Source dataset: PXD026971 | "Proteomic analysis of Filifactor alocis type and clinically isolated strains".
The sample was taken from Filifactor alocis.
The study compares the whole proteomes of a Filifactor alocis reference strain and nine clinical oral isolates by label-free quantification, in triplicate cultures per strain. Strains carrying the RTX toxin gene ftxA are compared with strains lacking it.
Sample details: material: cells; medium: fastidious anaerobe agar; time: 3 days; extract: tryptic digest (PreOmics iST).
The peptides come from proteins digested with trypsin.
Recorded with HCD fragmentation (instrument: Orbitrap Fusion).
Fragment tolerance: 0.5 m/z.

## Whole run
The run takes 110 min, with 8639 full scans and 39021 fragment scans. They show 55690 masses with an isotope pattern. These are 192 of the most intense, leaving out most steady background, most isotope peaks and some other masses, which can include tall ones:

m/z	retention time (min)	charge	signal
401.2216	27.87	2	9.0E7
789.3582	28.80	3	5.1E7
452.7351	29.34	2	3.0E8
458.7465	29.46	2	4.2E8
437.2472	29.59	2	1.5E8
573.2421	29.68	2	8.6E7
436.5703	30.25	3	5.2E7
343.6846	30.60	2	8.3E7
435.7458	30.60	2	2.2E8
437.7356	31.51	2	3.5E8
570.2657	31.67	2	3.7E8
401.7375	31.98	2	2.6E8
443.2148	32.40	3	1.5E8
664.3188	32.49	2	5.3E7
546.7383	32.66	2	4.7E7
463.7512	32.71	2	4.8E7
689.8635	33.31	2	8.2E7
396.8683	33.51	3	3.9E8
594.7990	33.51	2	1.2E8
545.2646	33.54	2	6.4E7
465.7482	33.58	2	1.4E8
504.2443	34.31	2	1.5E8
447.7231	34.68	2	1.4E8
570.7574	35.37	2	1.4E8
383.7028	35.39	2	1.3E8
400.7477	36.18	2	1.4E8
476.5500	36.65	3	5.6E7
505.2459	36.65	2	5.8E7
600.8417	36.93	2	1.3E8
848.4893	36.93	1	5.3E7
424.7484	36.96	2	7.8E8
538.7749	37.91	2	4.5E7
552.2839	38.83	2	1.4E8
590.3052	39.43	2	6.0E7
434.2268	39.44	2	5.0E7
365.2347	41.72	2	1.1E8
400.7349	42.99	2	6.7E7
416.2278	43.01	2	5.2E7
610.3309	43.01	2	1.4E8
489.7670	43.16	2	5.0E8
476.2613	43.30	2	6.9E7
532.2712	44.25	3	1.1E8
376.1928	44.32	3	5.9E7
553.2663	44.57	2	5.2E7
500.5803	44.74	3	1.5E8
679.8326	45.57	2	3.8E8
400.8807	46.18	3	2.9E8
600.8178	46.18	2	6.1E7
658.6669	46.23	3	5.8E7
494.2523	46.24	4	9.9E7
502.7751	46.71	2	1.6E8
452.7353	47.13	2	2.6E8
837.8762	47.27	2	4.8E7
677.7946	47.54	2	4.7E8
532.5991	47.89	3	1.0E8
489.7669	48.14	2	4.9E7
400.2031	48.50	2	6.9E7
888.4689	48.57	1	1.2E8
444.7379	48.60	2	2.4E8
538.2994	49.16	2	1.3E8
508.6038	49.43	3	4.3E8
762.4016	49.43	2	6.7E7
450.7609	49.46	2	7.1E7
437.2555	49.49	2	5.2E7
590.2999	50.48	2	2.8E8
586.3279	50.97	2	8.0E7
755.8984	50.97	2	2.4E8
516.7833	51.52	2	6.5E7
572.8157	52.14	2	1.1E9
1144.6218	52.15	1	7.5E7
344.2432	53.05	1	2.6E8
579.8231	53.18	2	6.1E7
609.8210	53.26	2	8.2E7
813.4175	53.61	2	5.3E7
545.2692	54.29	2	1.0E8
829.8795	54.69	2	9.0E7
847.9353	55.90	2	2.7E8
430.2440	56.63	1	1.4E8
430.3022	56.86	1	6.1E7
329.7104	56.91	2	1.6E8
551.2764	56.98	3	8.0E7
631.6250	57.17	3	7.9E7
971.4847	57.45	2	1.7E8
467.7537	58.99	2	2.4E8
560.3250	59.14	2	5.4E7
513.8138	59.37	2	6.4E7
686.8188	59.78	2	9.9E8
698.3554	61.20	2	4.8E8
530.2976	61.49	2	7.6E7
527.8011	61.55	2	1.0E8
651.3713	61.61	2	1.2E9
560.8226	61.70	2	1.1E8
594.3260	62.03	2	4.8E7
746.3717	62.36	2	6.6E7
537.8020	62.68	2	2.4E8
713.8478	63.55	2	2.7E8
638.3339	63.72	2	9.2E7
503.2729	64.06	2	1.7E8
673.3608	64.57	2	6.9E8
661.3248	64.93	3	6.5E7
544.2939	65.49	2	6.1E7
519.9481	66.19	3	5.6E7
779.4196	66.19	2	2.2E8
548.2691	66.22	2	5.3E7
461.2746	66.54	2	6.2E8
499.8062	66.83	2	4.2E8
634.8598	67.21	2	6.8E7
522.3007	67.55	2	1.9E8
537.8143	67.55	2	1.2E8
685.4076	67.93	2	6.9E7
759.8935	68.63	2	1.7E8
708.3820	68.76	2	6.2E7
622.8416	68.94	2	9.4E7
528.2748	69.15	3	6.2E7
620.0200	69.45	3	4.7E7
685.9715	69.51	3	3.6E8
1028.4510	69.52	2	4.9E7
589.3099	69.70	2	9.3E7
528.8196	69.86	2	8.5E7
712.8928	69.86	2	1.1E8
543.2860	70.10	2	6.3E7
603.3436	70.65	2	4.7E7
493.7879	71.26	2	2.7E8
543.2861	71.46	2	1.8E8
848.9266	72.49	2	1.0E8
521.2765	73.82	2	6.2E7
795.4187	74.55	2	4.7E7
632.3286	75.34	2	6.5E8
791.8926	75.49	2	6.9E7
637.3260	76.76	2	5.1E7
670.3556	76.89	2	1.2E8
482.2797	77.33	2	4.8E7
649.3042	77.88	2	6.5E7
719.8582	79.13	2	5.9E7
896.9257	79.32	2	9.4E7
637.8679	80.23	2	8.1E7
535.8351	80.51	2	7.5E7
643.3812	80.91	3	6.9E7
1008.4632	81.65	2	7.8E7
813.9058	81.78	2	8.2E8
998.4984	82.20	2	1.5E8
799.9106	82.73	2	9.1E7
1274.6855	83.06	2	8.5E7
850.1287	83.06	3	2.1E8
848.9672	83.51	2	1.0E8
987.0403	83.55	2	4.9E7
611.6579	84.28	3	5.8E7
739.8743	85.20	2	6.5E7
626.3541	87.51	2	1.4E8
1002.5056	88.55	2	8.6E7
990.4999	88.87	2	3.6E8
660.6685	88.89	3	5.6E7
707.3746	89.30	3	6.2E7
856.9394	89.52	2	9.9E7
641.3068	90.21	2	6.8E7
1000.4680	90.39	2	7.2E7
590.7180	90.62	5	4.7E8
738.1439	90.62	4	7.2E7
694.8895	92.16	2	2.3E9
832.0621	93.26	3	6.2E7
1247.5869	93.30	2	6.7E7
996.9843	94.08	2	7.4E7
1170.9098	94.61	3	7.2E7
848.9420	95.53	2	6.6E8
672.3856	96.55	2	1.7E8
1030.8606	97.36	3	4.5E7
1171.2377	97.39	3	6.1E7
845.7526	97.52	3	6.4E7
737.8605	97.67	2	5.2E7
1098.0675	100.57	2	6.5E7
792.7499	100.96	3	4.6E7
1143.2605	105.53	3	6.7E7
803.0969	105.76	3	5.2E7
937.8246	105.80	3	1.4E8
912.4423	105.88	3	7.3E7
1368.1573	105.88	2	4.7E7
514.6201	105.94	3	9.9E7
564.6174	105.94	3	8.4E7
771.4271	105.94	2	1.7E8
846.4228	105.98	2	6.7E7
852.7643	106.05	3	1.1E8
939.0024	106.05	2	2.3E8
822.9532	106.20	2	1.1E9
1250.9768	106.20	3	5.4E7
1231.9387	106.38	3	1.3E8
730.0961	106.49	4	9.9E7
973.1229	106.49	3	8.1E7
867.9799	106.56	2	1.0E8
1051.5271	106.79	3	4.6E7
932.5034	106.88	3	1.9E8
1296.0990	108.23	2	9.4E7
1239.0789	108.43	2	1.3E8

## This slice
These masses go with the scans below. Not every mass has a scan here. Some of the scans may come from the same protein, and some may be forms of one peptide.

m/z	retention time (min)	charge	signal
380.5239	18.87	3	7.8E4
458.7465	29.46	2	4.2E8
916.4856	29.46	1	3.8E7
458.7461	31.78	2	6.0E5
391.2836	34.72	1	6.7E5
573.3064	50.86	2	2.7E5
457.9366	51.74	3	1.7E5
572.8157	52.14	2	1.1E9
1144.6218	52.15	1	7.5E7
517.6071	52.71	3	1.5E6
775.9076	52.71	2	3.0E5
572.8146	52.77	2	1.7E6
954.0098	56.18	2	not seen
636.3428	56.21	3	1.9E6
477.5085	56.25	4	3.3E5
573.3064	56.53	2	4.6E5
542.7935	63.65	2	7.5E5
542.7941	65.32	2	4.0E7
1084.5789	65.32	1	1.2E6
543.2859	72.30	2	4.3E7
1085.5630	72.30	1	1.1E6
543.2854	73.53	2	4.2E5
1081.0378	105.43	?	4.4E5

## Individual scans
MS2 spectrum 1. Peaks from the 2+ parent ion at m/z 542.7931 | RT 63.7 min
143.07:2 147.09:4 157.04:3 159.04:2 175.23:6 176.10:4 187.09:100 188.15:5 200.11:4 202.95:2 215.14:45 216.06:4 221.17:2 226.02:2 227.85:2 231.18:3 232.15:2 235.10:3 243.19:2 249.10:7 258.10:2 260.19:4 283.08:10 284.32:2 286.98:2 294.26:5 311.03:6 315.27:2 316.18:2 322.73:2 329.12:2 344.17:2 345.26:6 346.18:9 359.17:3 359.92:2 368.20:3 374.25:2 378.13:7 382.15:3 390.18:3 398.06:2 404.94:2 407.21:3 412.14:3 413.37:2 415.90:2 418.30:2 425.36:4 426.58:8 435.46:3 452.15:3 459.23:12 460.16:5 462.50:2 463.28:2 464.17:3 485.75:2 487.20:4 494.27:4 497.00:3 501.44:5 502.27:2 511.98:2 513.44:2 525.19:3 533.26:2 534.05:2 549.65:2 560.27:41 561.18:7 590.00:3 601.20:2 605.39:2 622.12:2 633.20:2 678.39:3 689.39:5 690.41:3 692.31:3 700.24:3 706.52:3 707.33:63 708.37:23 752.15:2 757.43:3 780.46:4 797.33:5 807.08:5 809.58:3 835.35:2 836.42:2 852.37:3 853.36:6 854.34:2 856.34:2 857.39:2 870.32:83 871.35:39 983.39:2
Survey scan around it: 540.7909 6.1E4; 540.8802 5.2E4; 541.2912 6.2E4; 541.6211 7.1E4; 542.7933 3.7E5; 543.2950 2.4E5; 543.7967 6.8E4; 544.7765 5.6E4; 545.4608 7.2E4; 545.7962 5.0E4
What it could be:
* TLYFTINGR | 99%
Ions assigned: 157.04 = y1-H2O, 187.09 = a2, 215.14 = b2, 329.12 = y3-NH3, 346.18 = y3, 378.13 = b3, 459.23 = y4, 460.16 = y4 isotope, 525.19 = b4, 560.27 = y5, 561.18 = y5 isotope, 689.39 = y6-H2O, 707.33 = y6, 708.37 = y6 isotope, 836.42 = b7-NH3, 852.37 = y7-H2O, 870.32 = y7, 871.35 = y7 isotope

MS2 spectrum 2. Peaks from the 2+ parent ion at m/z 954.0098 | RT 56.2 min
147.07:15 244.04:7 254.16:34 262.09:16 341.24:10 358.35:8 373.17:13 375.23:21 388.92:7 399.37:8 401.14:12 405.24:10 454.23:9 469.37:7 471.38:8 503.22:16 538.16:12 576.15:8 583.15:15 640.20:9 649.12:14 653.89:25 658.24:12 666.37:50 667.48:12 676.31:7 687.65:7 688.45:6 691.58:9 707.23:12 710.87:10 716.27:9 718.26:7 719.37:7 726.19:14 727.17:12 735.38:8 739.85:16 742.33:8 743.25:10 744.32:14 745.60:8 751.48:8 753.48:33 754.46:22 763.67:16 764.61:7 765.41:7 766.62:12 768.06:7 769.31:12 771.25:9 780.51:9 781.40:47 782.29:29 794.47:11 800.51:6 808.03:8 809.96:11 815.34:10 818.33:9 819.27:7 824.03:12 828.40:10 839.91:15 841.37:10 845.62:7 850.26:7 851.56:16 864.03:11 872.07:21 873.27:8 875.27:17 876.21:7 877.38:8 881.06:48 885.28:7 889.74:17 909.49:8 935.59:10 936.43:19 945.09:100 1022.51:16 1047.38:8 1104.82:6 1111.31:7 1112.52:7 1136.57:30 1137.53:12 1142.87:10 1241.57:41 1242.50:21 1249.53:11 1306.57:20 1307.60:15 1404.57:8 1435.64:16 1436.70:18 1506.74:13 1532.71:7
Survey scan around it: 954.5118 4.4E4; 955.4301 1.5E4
What it could be:
* GTIEAEGINIKDYKLDK | 99%
Ions assigned: 147.07 = y1, 254.16 = b3-H2O, 262.09 = y2, 373.17 = a4, 375.23 = y3, 401.14 = b4, 454.23 = b5-H2O, 503.22 = y4, 583.15 = b6-H2O, 640.20 = b7-H2O, 653.89 = y11^2, 658.24 = b7, 666.37 = y5, 667.48 = y5 isotope, 718.26 = y12^2, 771.25 = b8, 781.40 = y6, 782.29 = y6 isotope, 881.06 = b16^2, 885.28 = b9, 909.49 = y7, 945.09 = p-H2O^2, 1022.51 = y8, 1136.57 = y9, 1137.53 = y9 isotope, 1241.57 = b12, 1242.50 = b12 isotope, 1249.53 = y10, 1306.57 = y11, 1307.60 = y11 isotope, 1404.57 = b13, 1435.64 = y12, 1436.70 = y12 isotope, 1506.74 = y13, 1532.71 = b14

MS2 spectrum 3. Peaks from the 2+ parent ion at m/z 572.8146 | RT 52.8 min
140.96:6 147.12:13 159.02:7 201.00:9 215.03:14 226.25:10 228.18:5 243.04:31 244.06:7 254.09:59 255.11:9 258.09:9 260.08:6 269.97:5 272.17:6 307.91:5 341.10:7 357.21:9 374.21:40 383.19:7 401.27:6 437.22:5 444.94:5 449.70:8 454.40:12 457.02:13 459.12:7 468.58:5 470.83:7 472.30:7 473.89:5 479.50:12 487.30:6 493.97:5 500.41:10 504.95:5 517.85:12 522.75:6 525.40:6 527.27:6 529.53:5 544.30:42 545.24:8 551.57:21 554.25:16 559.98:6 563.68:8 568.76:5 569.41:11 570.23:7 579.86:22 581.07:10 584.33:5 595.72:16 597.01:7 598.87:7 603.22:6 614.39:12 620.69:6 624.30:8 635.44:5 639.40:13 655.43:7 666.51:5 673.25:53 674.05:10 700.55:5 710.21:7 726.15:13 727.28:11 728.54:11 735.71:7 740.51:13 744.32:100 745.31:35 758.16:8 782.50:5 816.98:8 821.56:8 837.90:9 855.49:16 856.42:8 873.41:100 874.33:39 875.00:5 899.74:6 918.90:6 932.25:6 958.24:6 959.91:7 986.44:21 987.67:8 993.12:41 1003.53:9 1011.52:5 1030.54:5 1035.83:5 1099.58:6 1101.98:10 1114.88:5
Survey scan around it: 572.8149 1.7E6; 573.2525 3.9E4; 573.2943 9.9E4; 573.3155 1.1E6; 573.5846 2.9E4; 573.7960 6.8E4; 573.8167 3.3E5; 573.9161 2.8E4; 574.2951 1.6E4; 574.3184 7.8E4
Against scan 2, this peptide measures about 762.39 Da lighter. Shared peaks include scan 2's b4 and y1. Moved by the same mass: scan 2's y8 to 260.08 (y2 here), y9 to 374.21 (y3 here), y10 to 487.30 (y4 here), y11 to 544.30 (y5 here), y12 to 673.25 (y6 here).
What it could be:
* GTIEAEGINIK | 99%
Ions assigned: 140.96 = b2-H2O, 147.12 = y1, 159.02 = b2, 254.09 = b3-H2O, 260.08 = y2, 272.17 = b3, 357.21 = y3-NH3, 374.21 = y3, 383.19 = b4-H2O, 401.27 = b4, 472.30 = b5, 487.30 = y4, 527.27 = y5-NH3, 544.30 = y5, 545.24 = y5 isotope, 673.25 = y6, 674.05 = y6 isotope, 744.32 = y7, 745.31 = y7 isotope, 855.49 = y8-H2O, 873.41 = y8, 874.33 = y8 isotope, 986.44 = y9

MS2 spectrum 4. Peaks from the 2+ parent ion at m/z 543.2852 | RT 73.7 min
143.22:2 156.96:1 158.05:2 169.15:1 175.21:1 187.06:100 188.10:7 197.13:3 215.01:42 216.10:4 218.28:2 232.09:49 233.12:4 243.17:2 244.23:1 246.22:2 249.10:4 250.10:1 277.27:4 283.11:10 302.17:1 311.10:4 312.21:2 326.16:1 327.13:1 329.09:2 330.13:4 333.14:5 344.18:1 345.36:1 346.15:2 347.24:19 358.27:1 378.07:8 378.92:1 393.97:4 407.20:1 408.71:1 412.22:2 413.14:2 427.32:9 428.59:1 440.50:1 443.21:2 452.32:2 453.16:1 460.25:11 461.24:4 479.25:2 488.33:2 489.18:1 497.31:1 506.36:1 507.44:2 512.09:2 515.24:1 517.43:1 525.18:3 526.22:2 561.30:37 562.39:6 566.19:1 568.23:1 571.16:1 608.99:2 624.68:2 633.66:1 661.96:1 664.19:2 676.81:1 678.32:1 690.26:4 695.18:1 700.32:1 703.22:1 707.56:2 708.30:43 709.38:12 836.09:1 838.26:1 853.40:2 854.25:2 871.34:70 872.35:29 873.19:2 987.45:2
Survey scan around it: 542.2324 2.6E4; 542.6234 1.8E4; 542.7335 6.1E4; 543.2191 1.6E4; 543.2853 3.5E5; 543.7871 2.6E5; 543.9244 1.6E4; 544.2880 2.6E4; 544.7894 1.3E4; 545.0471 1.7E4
Against scan 1, the neutral mass is about 0.98 Da heavier. The peaks in common include scan 1's b2, b3 and b4.
What it could be:
* TLYFTIN[Deamidated]GR | 90%
Ions assigned: 187.06 = a2, 197.13 = b2-H2O, 215.01 = b2, 232.09 = y2, 330.13 = y3-NH3, 347.24 = y3, 378.07 = b3, 378.92 = b3 isotope, 427.32 = y7-H2O^2, 460.25 = y4, 461.24 = y4 isotope, 525.18 = b4, 561.30 = y5, 562.39 = y5 isotope, 690.26 = y6-H2O, 708.30 = y6, 709.38 = y6 isotope, 853.40 = y7-H2O, 871.34 = y7, 872.35 = y7 isotope

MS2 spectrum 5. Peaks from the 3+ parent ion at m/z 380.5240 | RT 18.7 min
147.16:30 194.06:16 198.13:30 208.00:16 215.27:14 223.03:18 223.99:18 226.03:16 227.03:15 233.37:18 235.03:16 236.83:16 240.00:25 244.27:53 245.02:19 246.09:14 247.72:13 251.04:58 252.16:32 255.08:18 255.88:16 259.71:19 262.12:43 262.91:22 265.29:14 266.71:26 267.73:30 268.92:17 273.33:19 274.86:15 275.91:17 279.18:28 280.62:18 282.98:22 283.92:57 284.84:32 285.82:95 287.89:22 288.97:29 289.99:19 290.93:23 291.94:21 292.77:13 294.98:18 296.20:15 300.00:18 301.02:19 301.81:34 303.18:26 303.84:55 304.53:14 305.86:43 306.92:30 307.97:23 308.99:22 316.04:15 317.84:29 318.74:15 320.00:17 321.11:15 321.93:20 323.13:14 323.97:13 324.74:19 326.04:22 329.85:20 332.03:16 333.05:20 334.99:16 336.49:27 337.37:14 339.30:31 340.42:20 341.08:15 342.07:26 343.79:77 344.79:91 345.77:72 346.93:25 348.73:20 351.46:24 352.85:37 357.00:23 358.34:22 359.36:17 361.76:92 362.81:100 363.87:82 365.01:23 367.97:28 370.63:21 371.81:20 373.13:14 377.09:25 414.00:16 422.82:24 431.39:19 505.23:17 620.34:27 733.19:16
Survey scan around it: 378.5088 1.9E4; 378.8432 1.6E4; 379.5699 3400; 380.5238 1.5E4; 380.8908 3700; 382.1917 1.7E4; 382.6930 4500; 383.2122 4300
What it could be:
* DYKLDKDDK | 70%
Ions assigned: 147.16 = y1, 251.04 = a2, 262.12 = y2, 279.18 = b2, 377.09 = y3, 505.23 = y4, 620.34 = y5

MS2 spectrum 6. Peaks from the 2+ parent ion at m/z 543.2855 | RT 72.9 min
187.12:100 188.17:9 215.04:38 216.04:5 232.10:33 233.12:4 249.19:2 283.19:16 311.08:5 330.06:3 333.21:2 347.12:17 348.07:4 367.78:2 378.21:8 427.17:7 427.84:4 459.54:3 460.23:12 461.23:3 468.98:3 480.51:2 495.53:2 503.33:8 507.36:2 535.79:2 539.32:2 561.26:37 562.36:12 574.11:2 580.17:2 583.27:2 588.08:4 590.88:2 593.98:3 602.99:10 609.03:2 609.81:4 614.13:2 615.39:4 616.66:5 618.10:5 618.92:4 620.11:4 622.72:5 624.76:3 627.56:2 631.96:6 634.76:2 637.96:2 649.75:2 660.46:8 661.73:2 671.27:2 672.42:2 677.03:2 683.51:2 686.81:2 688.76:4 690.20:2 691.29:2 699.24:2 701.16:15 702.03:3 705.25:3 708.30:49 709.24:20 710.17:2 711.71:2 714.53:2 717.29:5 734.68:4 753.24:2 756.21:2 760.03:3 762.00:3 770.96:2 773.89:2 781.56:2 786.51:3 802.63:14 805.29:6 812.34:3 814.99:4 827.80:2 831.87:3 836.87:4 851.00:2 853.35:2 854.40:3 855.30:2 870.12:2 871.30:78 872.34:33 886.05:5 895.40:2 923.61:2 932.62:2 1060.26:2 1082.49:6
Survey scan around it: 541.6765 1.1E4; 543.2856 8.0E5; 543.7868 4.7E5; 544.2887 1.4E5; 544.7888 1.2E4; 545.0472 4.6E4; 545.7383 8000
Same precursor as scan 4. The peaks in common include scan 4's b2, b3, y2, y3, y4, y5, y6 and y7.
What it could be:
* TLYFTIN[Deamidated]GR | 95%
Ions assigned: 187.12 = a2, 215.04 = b2, 232.10 = y2, 330.06 = y3-NH3, 347.12 = y3, 378.21 = b3, 460.23 = y4, 461.23 = y4 isotope, 561.26 = y5, 562.36 = y5 isotope, 708.30 = y6, 709.24 = y6 isotope, 853.35 = y7-H2O, 871.30 = y7, 872.34 = y7 isotope

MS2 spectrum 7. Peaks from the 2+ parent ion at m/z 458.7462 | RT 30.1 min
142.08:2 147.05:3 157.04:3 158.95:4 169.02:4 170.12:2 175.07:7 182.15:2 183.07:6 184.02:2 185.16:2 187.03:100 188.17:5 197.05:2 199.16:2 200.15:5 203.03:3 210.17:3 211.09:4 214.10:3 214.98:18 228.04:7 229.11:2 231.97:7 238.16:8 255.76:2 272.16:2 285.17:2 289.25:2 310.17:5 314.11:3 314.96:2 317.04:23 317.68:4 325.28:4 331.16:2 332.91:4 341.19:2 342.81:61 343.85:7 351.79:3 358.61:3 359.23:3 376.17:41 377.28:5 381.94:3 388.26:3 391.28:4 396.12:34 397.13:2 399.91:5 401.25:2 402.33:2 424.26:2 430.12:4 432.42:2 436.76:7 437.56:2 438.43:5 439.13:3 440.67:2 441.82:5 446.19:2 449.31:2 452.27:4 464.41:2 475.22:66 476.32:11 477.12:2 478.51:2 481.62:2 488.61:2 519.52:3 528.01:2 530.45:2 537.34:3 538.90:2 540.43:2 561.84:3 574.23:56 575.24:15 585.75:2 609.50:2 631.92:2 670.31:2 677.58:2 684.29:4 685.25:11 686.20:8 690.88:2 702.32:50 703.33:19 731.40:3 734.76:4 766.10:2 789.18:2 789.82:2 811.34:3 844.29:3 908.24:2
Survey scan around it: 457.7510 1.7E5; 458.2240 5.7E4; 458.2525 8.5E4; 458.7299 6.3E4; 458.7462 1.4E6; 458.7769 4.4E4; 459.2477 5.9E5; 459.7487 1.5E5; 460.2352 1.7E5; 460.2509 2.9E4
What it could be:
* DVQVVSNR | 99%
Ions assigned: 157.04 = y1-H2O, 175.07 = y1, 187.03 = a2, 197.05 = b2-H2O, 214.98 = b2, 342.81 = y6-H2O^2, 376.17 = y3, 377.28 = y3 isotope, 475.22 = y4, 476.32 = y4 isotope, 574.23 = y5, 575.24 = y5 isotope, 684.29 = y6-H2O, 685.25 = y6-NH3, 702.32 = y6, 703.33 = y6 isotope

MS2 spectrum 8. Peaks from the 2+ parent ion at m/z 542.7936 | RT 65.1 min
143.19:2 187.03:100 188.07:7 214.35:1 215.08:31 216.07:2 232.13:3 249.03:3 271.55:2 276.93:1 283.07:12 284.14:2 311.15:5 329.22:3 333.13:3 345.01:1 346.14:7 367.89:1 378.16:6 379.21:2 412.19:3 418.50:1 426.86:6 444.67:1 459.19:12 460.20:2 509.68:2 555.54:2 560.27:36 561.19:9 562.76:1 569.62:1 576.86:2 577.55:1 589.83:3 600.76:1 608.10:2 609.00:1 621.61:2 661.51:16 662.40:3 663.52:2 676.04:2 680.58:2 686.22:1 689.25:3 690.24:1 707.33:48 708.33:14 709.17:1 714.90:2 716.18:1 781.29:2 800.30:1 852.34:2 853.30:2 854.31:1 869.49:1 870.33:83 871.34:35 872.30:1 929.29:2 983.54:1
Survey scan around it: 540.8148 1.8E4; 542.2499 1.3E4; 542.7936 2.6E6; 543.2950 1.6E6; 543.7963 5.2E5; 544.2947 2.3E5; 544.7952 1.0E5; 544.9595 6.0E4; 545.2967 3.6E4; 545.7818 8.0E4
Same precursor as scan 1. Recurring here: scan 1's b2, b3, y3, y4, y5, y6 and y7.
What it could be:
* TLYFTINGR | 99%
Ions assigned: 187.03 = a2, 215.08 = b2, 232.13 = y2, 329.22 = y3-NH3, 346.14 = y3, 378.16 = b3, 379.21 = b3 isotope, 459.19 = y4, 460.20 = y4 isotope, 560.27 = y5, 561.19 = y5 isotope, 689.25 = y6-H2O, 690.24 = y6-H2O isotope, 707.33 = y6, 708.33 = y6 isotope, 852.34 = y7-H2O, 870.33 = y7, 871.34 = y7 isotope

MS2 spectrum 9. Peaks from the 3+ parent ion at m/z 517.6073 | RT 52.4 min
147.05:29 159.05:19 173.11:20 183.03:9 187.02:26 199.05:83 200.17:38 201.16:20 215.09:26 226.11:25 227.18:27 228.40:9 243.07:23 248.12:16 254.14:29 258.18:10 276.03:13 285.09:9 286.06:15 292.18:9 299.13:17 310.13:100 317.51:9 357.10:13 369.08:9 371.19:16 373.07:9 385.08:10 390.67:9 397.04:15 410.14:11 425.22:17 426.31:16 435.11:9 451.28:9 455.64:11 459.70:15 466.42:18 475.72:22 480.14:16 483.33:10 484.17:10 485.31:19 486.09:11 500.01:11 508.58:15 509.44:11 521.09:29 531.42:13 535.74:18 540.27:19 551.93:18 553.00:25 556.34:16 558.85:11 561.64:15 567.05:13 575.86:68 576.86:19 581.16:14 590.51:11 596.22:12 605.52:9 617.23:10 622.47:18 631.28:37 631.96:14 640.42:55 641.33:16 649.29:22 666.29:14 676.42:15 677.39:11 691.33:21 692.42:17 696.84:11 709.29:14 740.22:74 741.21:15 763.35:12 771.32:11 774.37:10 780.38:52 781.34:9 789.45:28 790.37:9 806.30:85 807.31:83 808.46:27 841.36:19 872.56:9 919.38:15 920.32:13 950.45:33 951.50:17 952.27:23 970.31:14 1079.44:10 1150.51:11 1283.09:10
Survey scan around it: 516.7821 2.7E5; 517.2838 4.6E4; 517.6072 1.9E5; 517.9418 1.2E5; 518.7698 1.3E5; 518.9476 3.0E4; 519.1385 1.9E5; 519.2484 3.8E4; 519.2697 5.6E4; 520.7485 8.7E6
Against scan 2, this peptide measures about 356.20 Da lighter. Recurring here: scan 2's b8 and y1. Shifted by that mass: scan 2's y5 to 310.13 (y2 here), y6 to 425.22 (y3 here), y8 to 666.29 (y5 here), y9 to 780.38 (y6 here), y11 to 950.45 (y8 here).
What it could be:
* GTIEAEGINIKDYK | 99%
Ions assigned: 147.05 = y1, 159.05 = b2, 254.14 = b3-H2O, 310.13 = y2, 425.22 = y3, 475.72 = y8^2, 500.01 = b10^2, 540.27 = y9^2, 575.86 = y10^2, 631.28 = y11-H2O^2, 640.42 = y11^2, 649.29 = y5-NH3, 666.29 = y5, 696.84 = y12^2, 763.35 = y6-NH3, 771.32 = b8, 780.38 = y6, 781.34 = y6 isotope, 950.45 = y8, 951.50 = y8 isotope, 1079.44 = y9, 1150.51 = y10

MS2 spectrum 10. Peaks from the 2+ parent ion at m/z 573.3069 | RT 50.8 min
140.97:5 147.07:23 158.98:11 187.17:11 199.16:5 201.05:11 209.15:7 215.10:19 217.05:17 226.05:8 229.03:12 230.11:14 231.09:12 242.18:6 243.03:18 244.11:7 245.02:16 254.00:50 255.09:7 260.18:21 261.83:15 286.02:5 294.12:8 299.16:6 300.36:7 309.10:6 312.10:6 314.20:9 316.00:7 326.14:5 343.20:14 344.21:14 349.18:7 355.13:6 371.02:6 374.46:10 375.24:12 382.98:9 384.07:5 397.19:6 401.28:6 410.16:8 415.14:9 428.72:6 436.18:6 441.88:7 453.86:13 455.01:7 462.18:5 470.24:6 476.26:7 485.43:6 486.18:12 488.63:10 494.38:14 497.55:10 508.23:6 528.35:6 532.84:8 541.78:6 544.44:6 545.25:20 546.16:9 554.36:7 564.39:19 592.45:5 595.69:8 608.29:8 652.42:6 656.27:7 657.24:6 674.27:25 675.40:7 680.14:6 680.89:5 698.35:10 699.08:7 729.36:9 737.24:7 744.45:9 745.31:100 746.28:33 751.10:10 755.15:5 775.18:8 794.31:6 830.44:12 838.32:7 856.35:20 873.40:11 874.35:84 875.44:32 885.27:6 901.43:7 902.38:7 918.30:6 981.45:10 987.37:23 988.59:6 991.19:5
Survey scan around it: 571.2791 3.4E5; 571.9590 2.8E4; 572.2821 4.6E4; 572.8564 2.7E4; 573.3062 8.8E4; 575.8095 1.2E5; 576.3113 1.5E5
Relative to scan 3, this peptide measures about 0.98 Da heavier. The peaks in common include that scan's b2, y1 and y2.
What it could be:
* GTIEAEGIN[Deamidated]IK | 98%
Ions assigned: 140.97 = b2-H2O, 147.07 = y1, 158.98 = b2, 242.18 = y2-H2O, 254.00 = b3-H2O, 260.18 = y2, 375.24 = y3, 470.24 = y4-H2O, 494.38 = y9^2, 545.25 = y5, 546.16 = y5 isotope, 564.39 = p-H2O^2, 656.27 = y6-H2O, 674.27 = y6, 675.40 = y6 isotope, 745.31 = y7, 746.28 = y7 isotope, 856.35 = y8-H2O, 874.35 = y8, 875.44 = y8 isotope, 981.45 = b10-H2O, 987.37 = y9

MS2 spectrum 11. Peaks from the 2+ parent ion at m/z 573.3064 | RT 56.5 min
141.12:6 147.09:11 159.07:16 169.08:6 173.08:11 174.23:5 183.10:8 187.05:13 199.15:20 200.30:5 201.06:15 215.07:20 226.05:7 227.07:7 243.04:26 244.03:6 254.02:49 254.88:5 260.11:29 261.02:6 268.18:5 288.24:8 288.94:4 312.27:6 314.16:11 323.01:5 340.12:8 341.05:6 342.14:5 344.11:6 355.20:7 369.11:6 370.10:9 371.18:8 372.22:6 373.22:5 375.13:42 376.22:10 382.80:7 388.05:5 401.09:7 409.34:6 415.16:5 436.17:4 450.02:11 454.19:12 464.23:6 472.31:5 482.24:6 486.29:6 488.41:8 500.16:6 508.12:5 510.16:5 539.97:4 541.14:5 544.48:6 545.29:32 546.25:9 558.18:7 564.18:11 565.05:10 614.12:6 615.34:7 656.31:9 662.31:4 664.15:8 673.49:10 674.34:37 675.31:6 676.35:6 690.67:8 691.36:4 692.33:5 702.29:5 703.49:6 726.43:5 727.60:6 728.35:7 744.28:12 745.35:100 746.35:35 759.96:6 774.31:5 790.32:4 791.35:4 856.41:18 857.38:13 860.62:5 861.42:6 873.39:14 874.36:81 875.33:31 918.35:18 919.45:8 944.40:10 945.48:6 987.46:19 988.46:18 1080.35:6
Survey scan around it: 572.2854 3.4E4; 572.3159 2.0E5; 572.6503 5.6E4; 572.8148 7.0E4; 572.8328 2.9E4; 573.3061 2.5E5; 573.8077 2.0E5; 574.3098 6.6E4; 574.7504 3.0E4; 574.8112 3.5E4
Same precursor as scan 10, but 6 min later. Shared peaks include that scan's y1, y2, y3, y5, y6, y7, y8 and y9.
What it could be:
* GTIEAEGIN[Deamidated]IK | 95%
Ions assigned: 147.09 = y1, 159.07 = b2, 243.04 = y2-NH3, 254.02 = b3-H2O, 260.11 = y2, 375.13 = y3, 376.22 = y3 isotope, 401.09 = b4, 454.19 = b5-H2O, 472.31 = b5, 545.29 = y5, 546.25 = y5 isotope, 564.18 = p-H2O^2, 656.31 = y6-H2O, 674.34 = y6, 675.31 = y6 isotope, 728.35 = y7-NH3, 745.35 = y7, 746.35 = y7 isotope, 856.41 = y8-H2O, 874.36 = y8, 875.33 = y8 isotope, 987.46 = y9

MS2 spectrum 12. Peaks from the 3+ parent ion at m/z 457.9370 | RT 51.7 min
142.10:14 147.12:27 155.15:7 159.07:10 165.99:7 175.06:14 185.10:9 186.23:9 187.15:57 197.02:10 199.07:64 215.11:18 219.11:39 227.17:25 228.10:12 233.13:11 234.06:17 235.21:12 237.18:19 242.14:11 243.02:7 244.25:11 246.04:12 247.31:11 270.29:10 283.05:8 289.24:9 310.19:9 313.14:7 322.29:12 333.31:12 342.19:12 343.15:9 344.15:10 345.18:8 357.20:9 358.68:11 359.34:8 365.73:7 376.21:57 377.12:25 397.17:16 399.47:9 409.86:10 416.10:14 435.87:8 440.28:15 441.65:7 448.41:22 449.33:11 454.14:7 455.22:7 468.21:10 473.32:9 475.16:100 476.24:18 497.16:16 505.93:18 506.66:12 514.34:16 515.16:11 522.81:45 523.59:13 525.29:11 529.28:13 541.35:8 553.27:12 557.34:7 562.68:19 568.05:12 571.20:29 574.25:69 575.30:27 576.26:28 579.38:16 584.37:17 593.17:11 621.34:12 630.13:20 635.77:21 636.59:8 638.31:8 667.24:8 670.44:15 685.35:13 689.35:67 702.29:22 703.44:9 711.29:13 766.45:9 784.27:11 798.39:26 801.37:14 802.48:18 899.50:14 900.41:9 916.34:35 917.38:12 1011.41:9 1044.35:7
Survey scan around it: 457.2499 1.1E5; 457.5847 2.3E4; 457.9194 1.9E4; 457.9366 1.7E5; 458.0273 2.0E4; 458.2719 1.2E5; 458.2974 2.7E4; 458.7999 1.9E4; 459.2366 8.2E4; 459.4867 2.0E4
Against scan 7, this peptide measures about 455.31 Da heavier. Recurring here: that scan's y1, y3, y4, y5 and y6.
What it could be:
* ITLKDVQVVSNR | 99%
Ions assigned: 175.06 = y1, 187.15 = a2, 197.02 = b2-H2O, 215.11 = b2, 376.21 = y3, 475.16 = y4, 476.24 = y4 isotope, 522.81 = y9^2, 553.27 = b5-H2O, 557.34 = y5-NH3, 571.20 = b5, 574.25 = y5, 575.30 = y5 isotope, 579.38 = y10^2, 702.29 = y6, 703.44 = y6 isotope, 798.39 = b7, 801.37 = y7, 916.34 = y8, 917.38 = y8 isotope, 1044.35 = y9

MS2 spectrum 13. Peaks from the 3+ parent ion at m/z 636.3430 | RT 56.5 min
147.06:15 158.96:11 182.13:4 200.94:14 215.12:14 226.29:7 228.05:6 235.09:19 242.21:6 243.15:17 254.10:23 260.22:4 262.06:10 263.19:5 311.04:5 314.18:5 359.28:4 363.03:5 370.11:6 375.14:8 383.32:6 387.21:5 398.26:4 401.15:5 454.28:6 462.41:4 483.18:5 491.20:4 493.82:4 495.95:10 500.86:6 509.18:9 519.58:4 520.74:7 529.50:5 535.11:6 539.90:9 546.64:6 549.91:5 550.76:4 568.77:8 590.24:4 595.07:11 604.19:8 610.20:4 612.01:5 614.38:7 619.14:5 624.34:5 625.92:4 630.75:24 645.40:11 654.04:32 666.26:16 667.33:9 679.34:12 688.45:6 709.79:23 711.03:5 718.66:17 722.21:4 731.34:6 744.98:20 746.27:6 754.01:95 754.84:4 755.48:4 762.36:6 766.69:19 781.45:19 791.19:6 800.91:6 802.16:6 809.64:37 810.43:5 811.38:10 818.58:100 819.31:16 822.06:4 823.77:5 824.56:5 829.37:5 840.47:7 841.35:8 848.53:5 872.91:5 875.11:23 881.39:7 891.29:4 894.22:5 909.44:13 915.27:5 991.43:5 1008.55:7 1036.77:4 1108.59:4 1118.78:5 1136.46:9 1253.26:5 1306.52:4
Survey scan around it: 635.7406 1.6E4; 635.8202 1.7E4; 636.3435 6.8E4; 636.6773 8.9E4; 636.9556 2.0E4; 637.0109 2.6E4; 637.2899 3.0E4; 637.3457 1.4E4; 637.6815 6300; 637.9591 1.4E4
Same neutral mass as scan 2, at another charge and at about the same time. Recurring here: that scan's y2, y3, y5, y6, y7, y9, y11^2 and y12^2.
What it could be:
* GTIEAEGINIKDYKLDK | 99%
Ions assigned: 147.06 = y1, 158.96 = b2, 254.10 = b3-H2O, 262.06 = y2, 375.14 = y3, 401.15 = b4, 454.28 = b5-H2O, 568.77 = y9^2, 654.04 = y11^2, 666.26 = y5, 667.33 = y5 isotope, 709.79 = y12-NH3^2 or y12-H2O^2, 718.66 = y12^2, 744.98 = y13-H2O^2, 754.01 = y13^2, 766.69 = b14^2, 781.45 = y6, 809.64 = y14-H2O^2, 818.58 = y14^2, 875.11 = y15^2, 909.44 = y7, 1136.46 = y9

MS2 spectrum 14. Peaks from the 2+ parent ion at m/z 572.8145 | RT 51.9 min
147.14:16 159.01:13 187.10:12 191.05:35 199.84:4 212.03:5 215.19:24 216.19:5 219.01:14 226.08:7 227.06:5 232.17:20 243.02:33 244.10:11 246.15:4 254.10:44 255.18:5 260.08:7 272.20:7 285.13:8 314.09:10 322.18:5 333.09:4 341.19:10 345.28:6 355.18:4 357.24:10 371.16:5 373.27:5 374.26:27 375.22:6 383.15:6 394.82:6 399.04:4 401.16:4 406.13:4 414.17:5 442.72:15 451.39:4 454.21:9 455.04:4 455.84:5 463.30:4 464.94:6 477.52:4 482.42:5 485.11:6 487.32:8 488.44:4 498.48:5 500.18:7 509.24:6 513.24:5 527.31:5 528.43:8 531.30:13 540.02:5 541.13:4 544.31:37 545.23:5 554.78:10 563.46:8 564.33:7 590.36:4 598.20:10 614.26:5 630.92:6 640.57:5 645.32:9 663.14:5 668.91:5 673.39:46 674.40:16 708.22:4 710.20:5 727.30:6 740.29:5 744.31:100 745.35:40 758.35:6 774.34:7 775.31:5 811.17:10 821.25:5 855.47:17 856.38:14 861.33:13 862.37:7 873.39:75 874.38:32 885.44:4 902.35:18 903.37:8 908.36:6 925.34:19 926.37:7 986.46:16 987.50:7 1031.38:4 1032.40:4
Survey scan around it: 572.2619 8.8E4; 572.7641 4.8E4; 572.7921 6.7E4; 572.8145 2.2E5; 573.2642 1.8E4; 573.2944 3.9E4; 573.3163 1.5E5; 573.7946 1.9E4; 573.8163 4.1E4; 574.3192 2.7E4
The same precursor as scan 3. Recurring here: scan 3's y2, y3, y4, y5, y6, y7, y8 and y9.
What it could be:
* GTIEAEGINIK | 99%
Ions assigned: 147.14 = y1, 159.01 = b2, 254.10 = b3-H2O, 260.08 = y2, 272.20 = b3, 357.24 = y3-NH3, 374.26 = y3, 375.22 = y3 isotope, 383.15 = b4-H2O, 401.16 = b4, 454.21 = b5-H2O, 455.04 = b5-H2O isotope, 487.32 = y4, 527.31 = y5-NH3, 544.31 = y5, 545.23 = y5 isotope, 673.39 = y6, 674.40 = y6 isotope, 744.31 = y7, 745.35 = y7 isotope, 855.47 = y8-H2O, 873.39 = y8, 874.38 = y8 isotope, 885.44 = b9, 986.46 = y9, 987.50 = y9 isotope

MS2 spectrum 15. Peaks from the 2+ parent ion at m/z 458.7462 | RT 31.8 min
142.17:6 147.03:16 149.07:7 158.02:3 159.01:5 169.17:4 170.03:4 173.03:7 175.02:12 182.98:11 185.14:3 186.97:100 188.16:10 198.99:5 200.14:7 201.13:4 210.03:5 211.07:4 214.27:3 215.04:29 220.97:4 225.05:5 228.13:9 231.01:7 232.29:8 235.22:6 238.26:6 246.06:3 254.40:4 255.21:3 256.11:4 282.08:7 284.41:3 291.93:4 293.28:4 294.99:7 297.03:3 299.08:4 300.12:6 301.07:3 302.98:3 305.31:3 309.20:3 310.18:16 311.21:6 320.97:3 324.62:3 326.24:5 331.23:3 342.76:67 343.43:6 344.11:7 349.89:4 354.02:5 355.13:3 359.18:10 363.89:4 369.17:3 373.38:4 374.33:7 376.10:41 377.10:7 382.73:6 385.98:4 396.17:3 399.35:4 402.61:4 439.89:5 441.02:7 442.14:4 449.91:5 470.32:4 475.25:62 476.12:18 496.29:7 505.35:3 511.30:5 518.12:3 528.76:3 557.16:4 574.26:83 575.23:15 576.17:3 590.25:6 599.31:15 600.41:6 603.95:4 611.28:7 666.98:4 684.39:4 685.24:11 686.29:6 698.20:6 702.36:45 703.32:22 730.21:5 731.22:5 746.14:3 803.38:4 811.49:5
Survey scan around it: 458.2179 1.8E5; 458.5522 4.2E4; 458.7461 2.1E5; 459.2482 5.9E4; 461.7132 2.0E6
Same precursor as scan 7, but 2 min later. Recurring here: scan 7's b2, y1, y3, y4, y5 and y6.
What it could be:
* DVQVVSNR | 99%
Ions assigned: 158.02 = y1-NH3, 175.02 = y1, 186.97 = a2, 215.04 = b2, 342.76 = y6-H2O^2, 359.18 = y3-NH3, 376.10 = y3, 377.10 = y3 isotope, 475.25 = y4, 476.12 = y4 isotope, 574.26 = y5, 575.23 = y5 isotope, 611.28 = b6-NH3, 685.24 = y6-NH3, 686.29 = y6-NH3 isotope, 702.36 = y6, 703.32 = y6 isotope

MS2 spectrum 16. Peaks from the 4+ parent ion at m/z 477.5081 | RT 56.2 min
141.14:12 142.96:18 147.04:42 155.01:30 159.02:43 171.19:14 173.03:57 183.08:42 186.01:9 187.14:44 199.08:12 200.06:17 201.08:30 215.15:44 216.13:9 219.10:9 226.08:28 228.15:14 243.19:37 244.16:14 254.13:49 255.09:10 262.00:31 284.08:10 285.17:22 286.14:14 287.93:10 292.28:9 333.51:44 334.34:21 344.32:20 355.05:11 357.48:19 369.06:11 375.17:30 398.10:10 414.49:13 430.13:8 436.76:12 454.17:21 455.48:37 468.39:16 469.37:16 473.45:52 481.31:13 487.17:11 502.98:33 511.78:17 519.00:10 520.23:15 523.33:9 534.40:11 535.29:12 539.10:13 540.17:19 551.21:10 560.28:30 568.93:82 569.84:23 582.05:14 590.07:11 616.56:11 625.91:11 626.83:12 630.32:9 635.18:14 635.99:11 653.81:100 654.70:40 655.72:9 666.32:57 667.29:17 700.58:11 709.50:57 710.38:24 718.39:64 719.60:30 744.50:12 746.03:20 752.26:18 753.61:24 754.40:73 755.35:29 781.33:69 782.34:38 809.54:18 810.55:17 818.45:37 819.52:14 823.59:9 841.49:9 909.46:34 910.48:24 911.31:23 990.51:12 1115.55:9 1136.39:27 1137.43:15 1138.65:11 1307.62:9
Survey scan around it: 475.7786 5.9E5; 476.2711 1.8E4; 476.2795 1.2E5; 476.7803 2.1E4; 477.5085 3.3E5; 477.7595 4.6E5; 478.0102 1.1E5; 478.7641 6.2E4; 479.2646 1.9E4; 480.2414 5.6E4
Same neutral mass as scan 2, at another charge and at about the same time. Recurring here: that scan's y1, y2, y3, y5, y6, y7, y11^2 and y12^2.
What it could be:
* GTIEAEGINIKDYKLDK | 99%
Ions assigned: 147.04 = y1, 159.02 = b2, 262.00 = y2, 375.17 = y3, 454.17 = b5-H2O, 455.48 = y7^2, 511.78 = y8^2 or b14^3, 568.93 = y9^2, 653.81 = y11^2, 666.32 = y5, 667.29 = y5 isotope, 718.39 = y12^2, 754.40 = y13^2, 781.33 = y6, 782.34 = y6 isotope, 818.45 = y14^2, 823.59 = b15^2, 909.46 = y7, 910.48 = y7 isotope

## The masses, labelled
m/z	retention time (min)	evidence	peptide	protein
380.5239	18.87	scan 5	DYKLDKDDK (uncertain)	Copper amine oxidase domain protein (D6GSY8), if the peptide is right
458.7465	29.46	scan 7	DVQVVSNR	Copper amine oxidase domain protein (D6GSY8)
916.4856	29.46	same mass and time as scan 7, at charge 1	DVQVVSNR	Copper amine oxidase domain protein (D6GSY8)
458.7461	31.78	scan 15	DVQVVSNR	Copper amine oxidase domain protein (D6GSY8)
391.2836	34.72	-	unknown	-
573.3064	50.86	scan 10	GTIEAEGIN[Deamidated]IK	Copper amine oxidase domain protein (D6GSY8)
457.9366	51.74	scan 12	ITLKDVQVVSNR	Copper amine oxidase domain protein (D6GSY8)
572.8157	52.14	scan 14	GTIEAEGINIK	Copper amine oxidase domain protein (D6GSY8)
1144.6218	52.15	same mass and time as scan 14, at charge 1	GTIEAEGINIK	Copper amine oxidase domain protein (D6GSY8)
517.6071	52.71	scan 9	GTIEAEGINIKDYK	Copper amine oxidase domain protein (D6GSY8)
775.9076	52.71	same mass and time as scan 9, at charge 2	GTIEAEGINIKDYK	Copper amine oxidase domain protein (D6GSY8)
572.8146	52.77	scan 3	GTIEAEGINIK	Copper amine oxidase domain protein (D6GSY8)
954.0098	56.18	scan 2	GTIEAEGINIKDYKLDK	Copper amine oxidase domain protein (D6GSY8)
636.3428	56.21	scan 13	GTIEAEGINIKDYKLDK	Copper amine oxidase domain protein (D6GSY8)
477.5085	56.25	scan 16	GTIEAEGINIKDYKLDK	Copper amine oxidase domain protein (D6GSY8)
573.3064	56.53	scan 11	GTIEAEGIN[Deamidated]IK	Copper amine oxidase domain protein (D6GSY8)
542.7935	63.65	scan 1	TLYFTINGR	Copper amine oxidase domain protein (D6GSY8)
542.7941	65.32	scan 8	TLYFTINGR	Copper amine oxidase domain protein (D6GSY8)
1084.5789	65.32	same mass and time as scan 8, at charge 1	TLYFTINGR	Copper amine oxidase domain protein (D6GSY8)
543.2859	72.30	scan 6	TLYFTIN[Deamidated]GR	Copper amine oxidase domain protein (D6GSY8)
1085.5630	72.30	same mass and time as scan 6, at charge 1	TLYFTIN[Deamidated]GR	Copper amine oxidase domain protein (D6GSY8)
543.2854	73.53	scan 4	TLYFTIN[Deamidated]GR	Copper amine oxidase domain protein (D6GSY8)
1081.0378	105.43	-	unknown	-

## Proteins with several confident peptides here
- Scans 1, 2, 3, 4, 6, 7, 8, 9, 10, 11, 12, 13, 14, 15 and 16: 6 peptides of Copper amine oxidase domain protein (HMPREF0389_01225, D6GSY8). These scans cover residues 473-489, 493-501 and 510-521 of its 732 residues. Scan 5 may belong here too.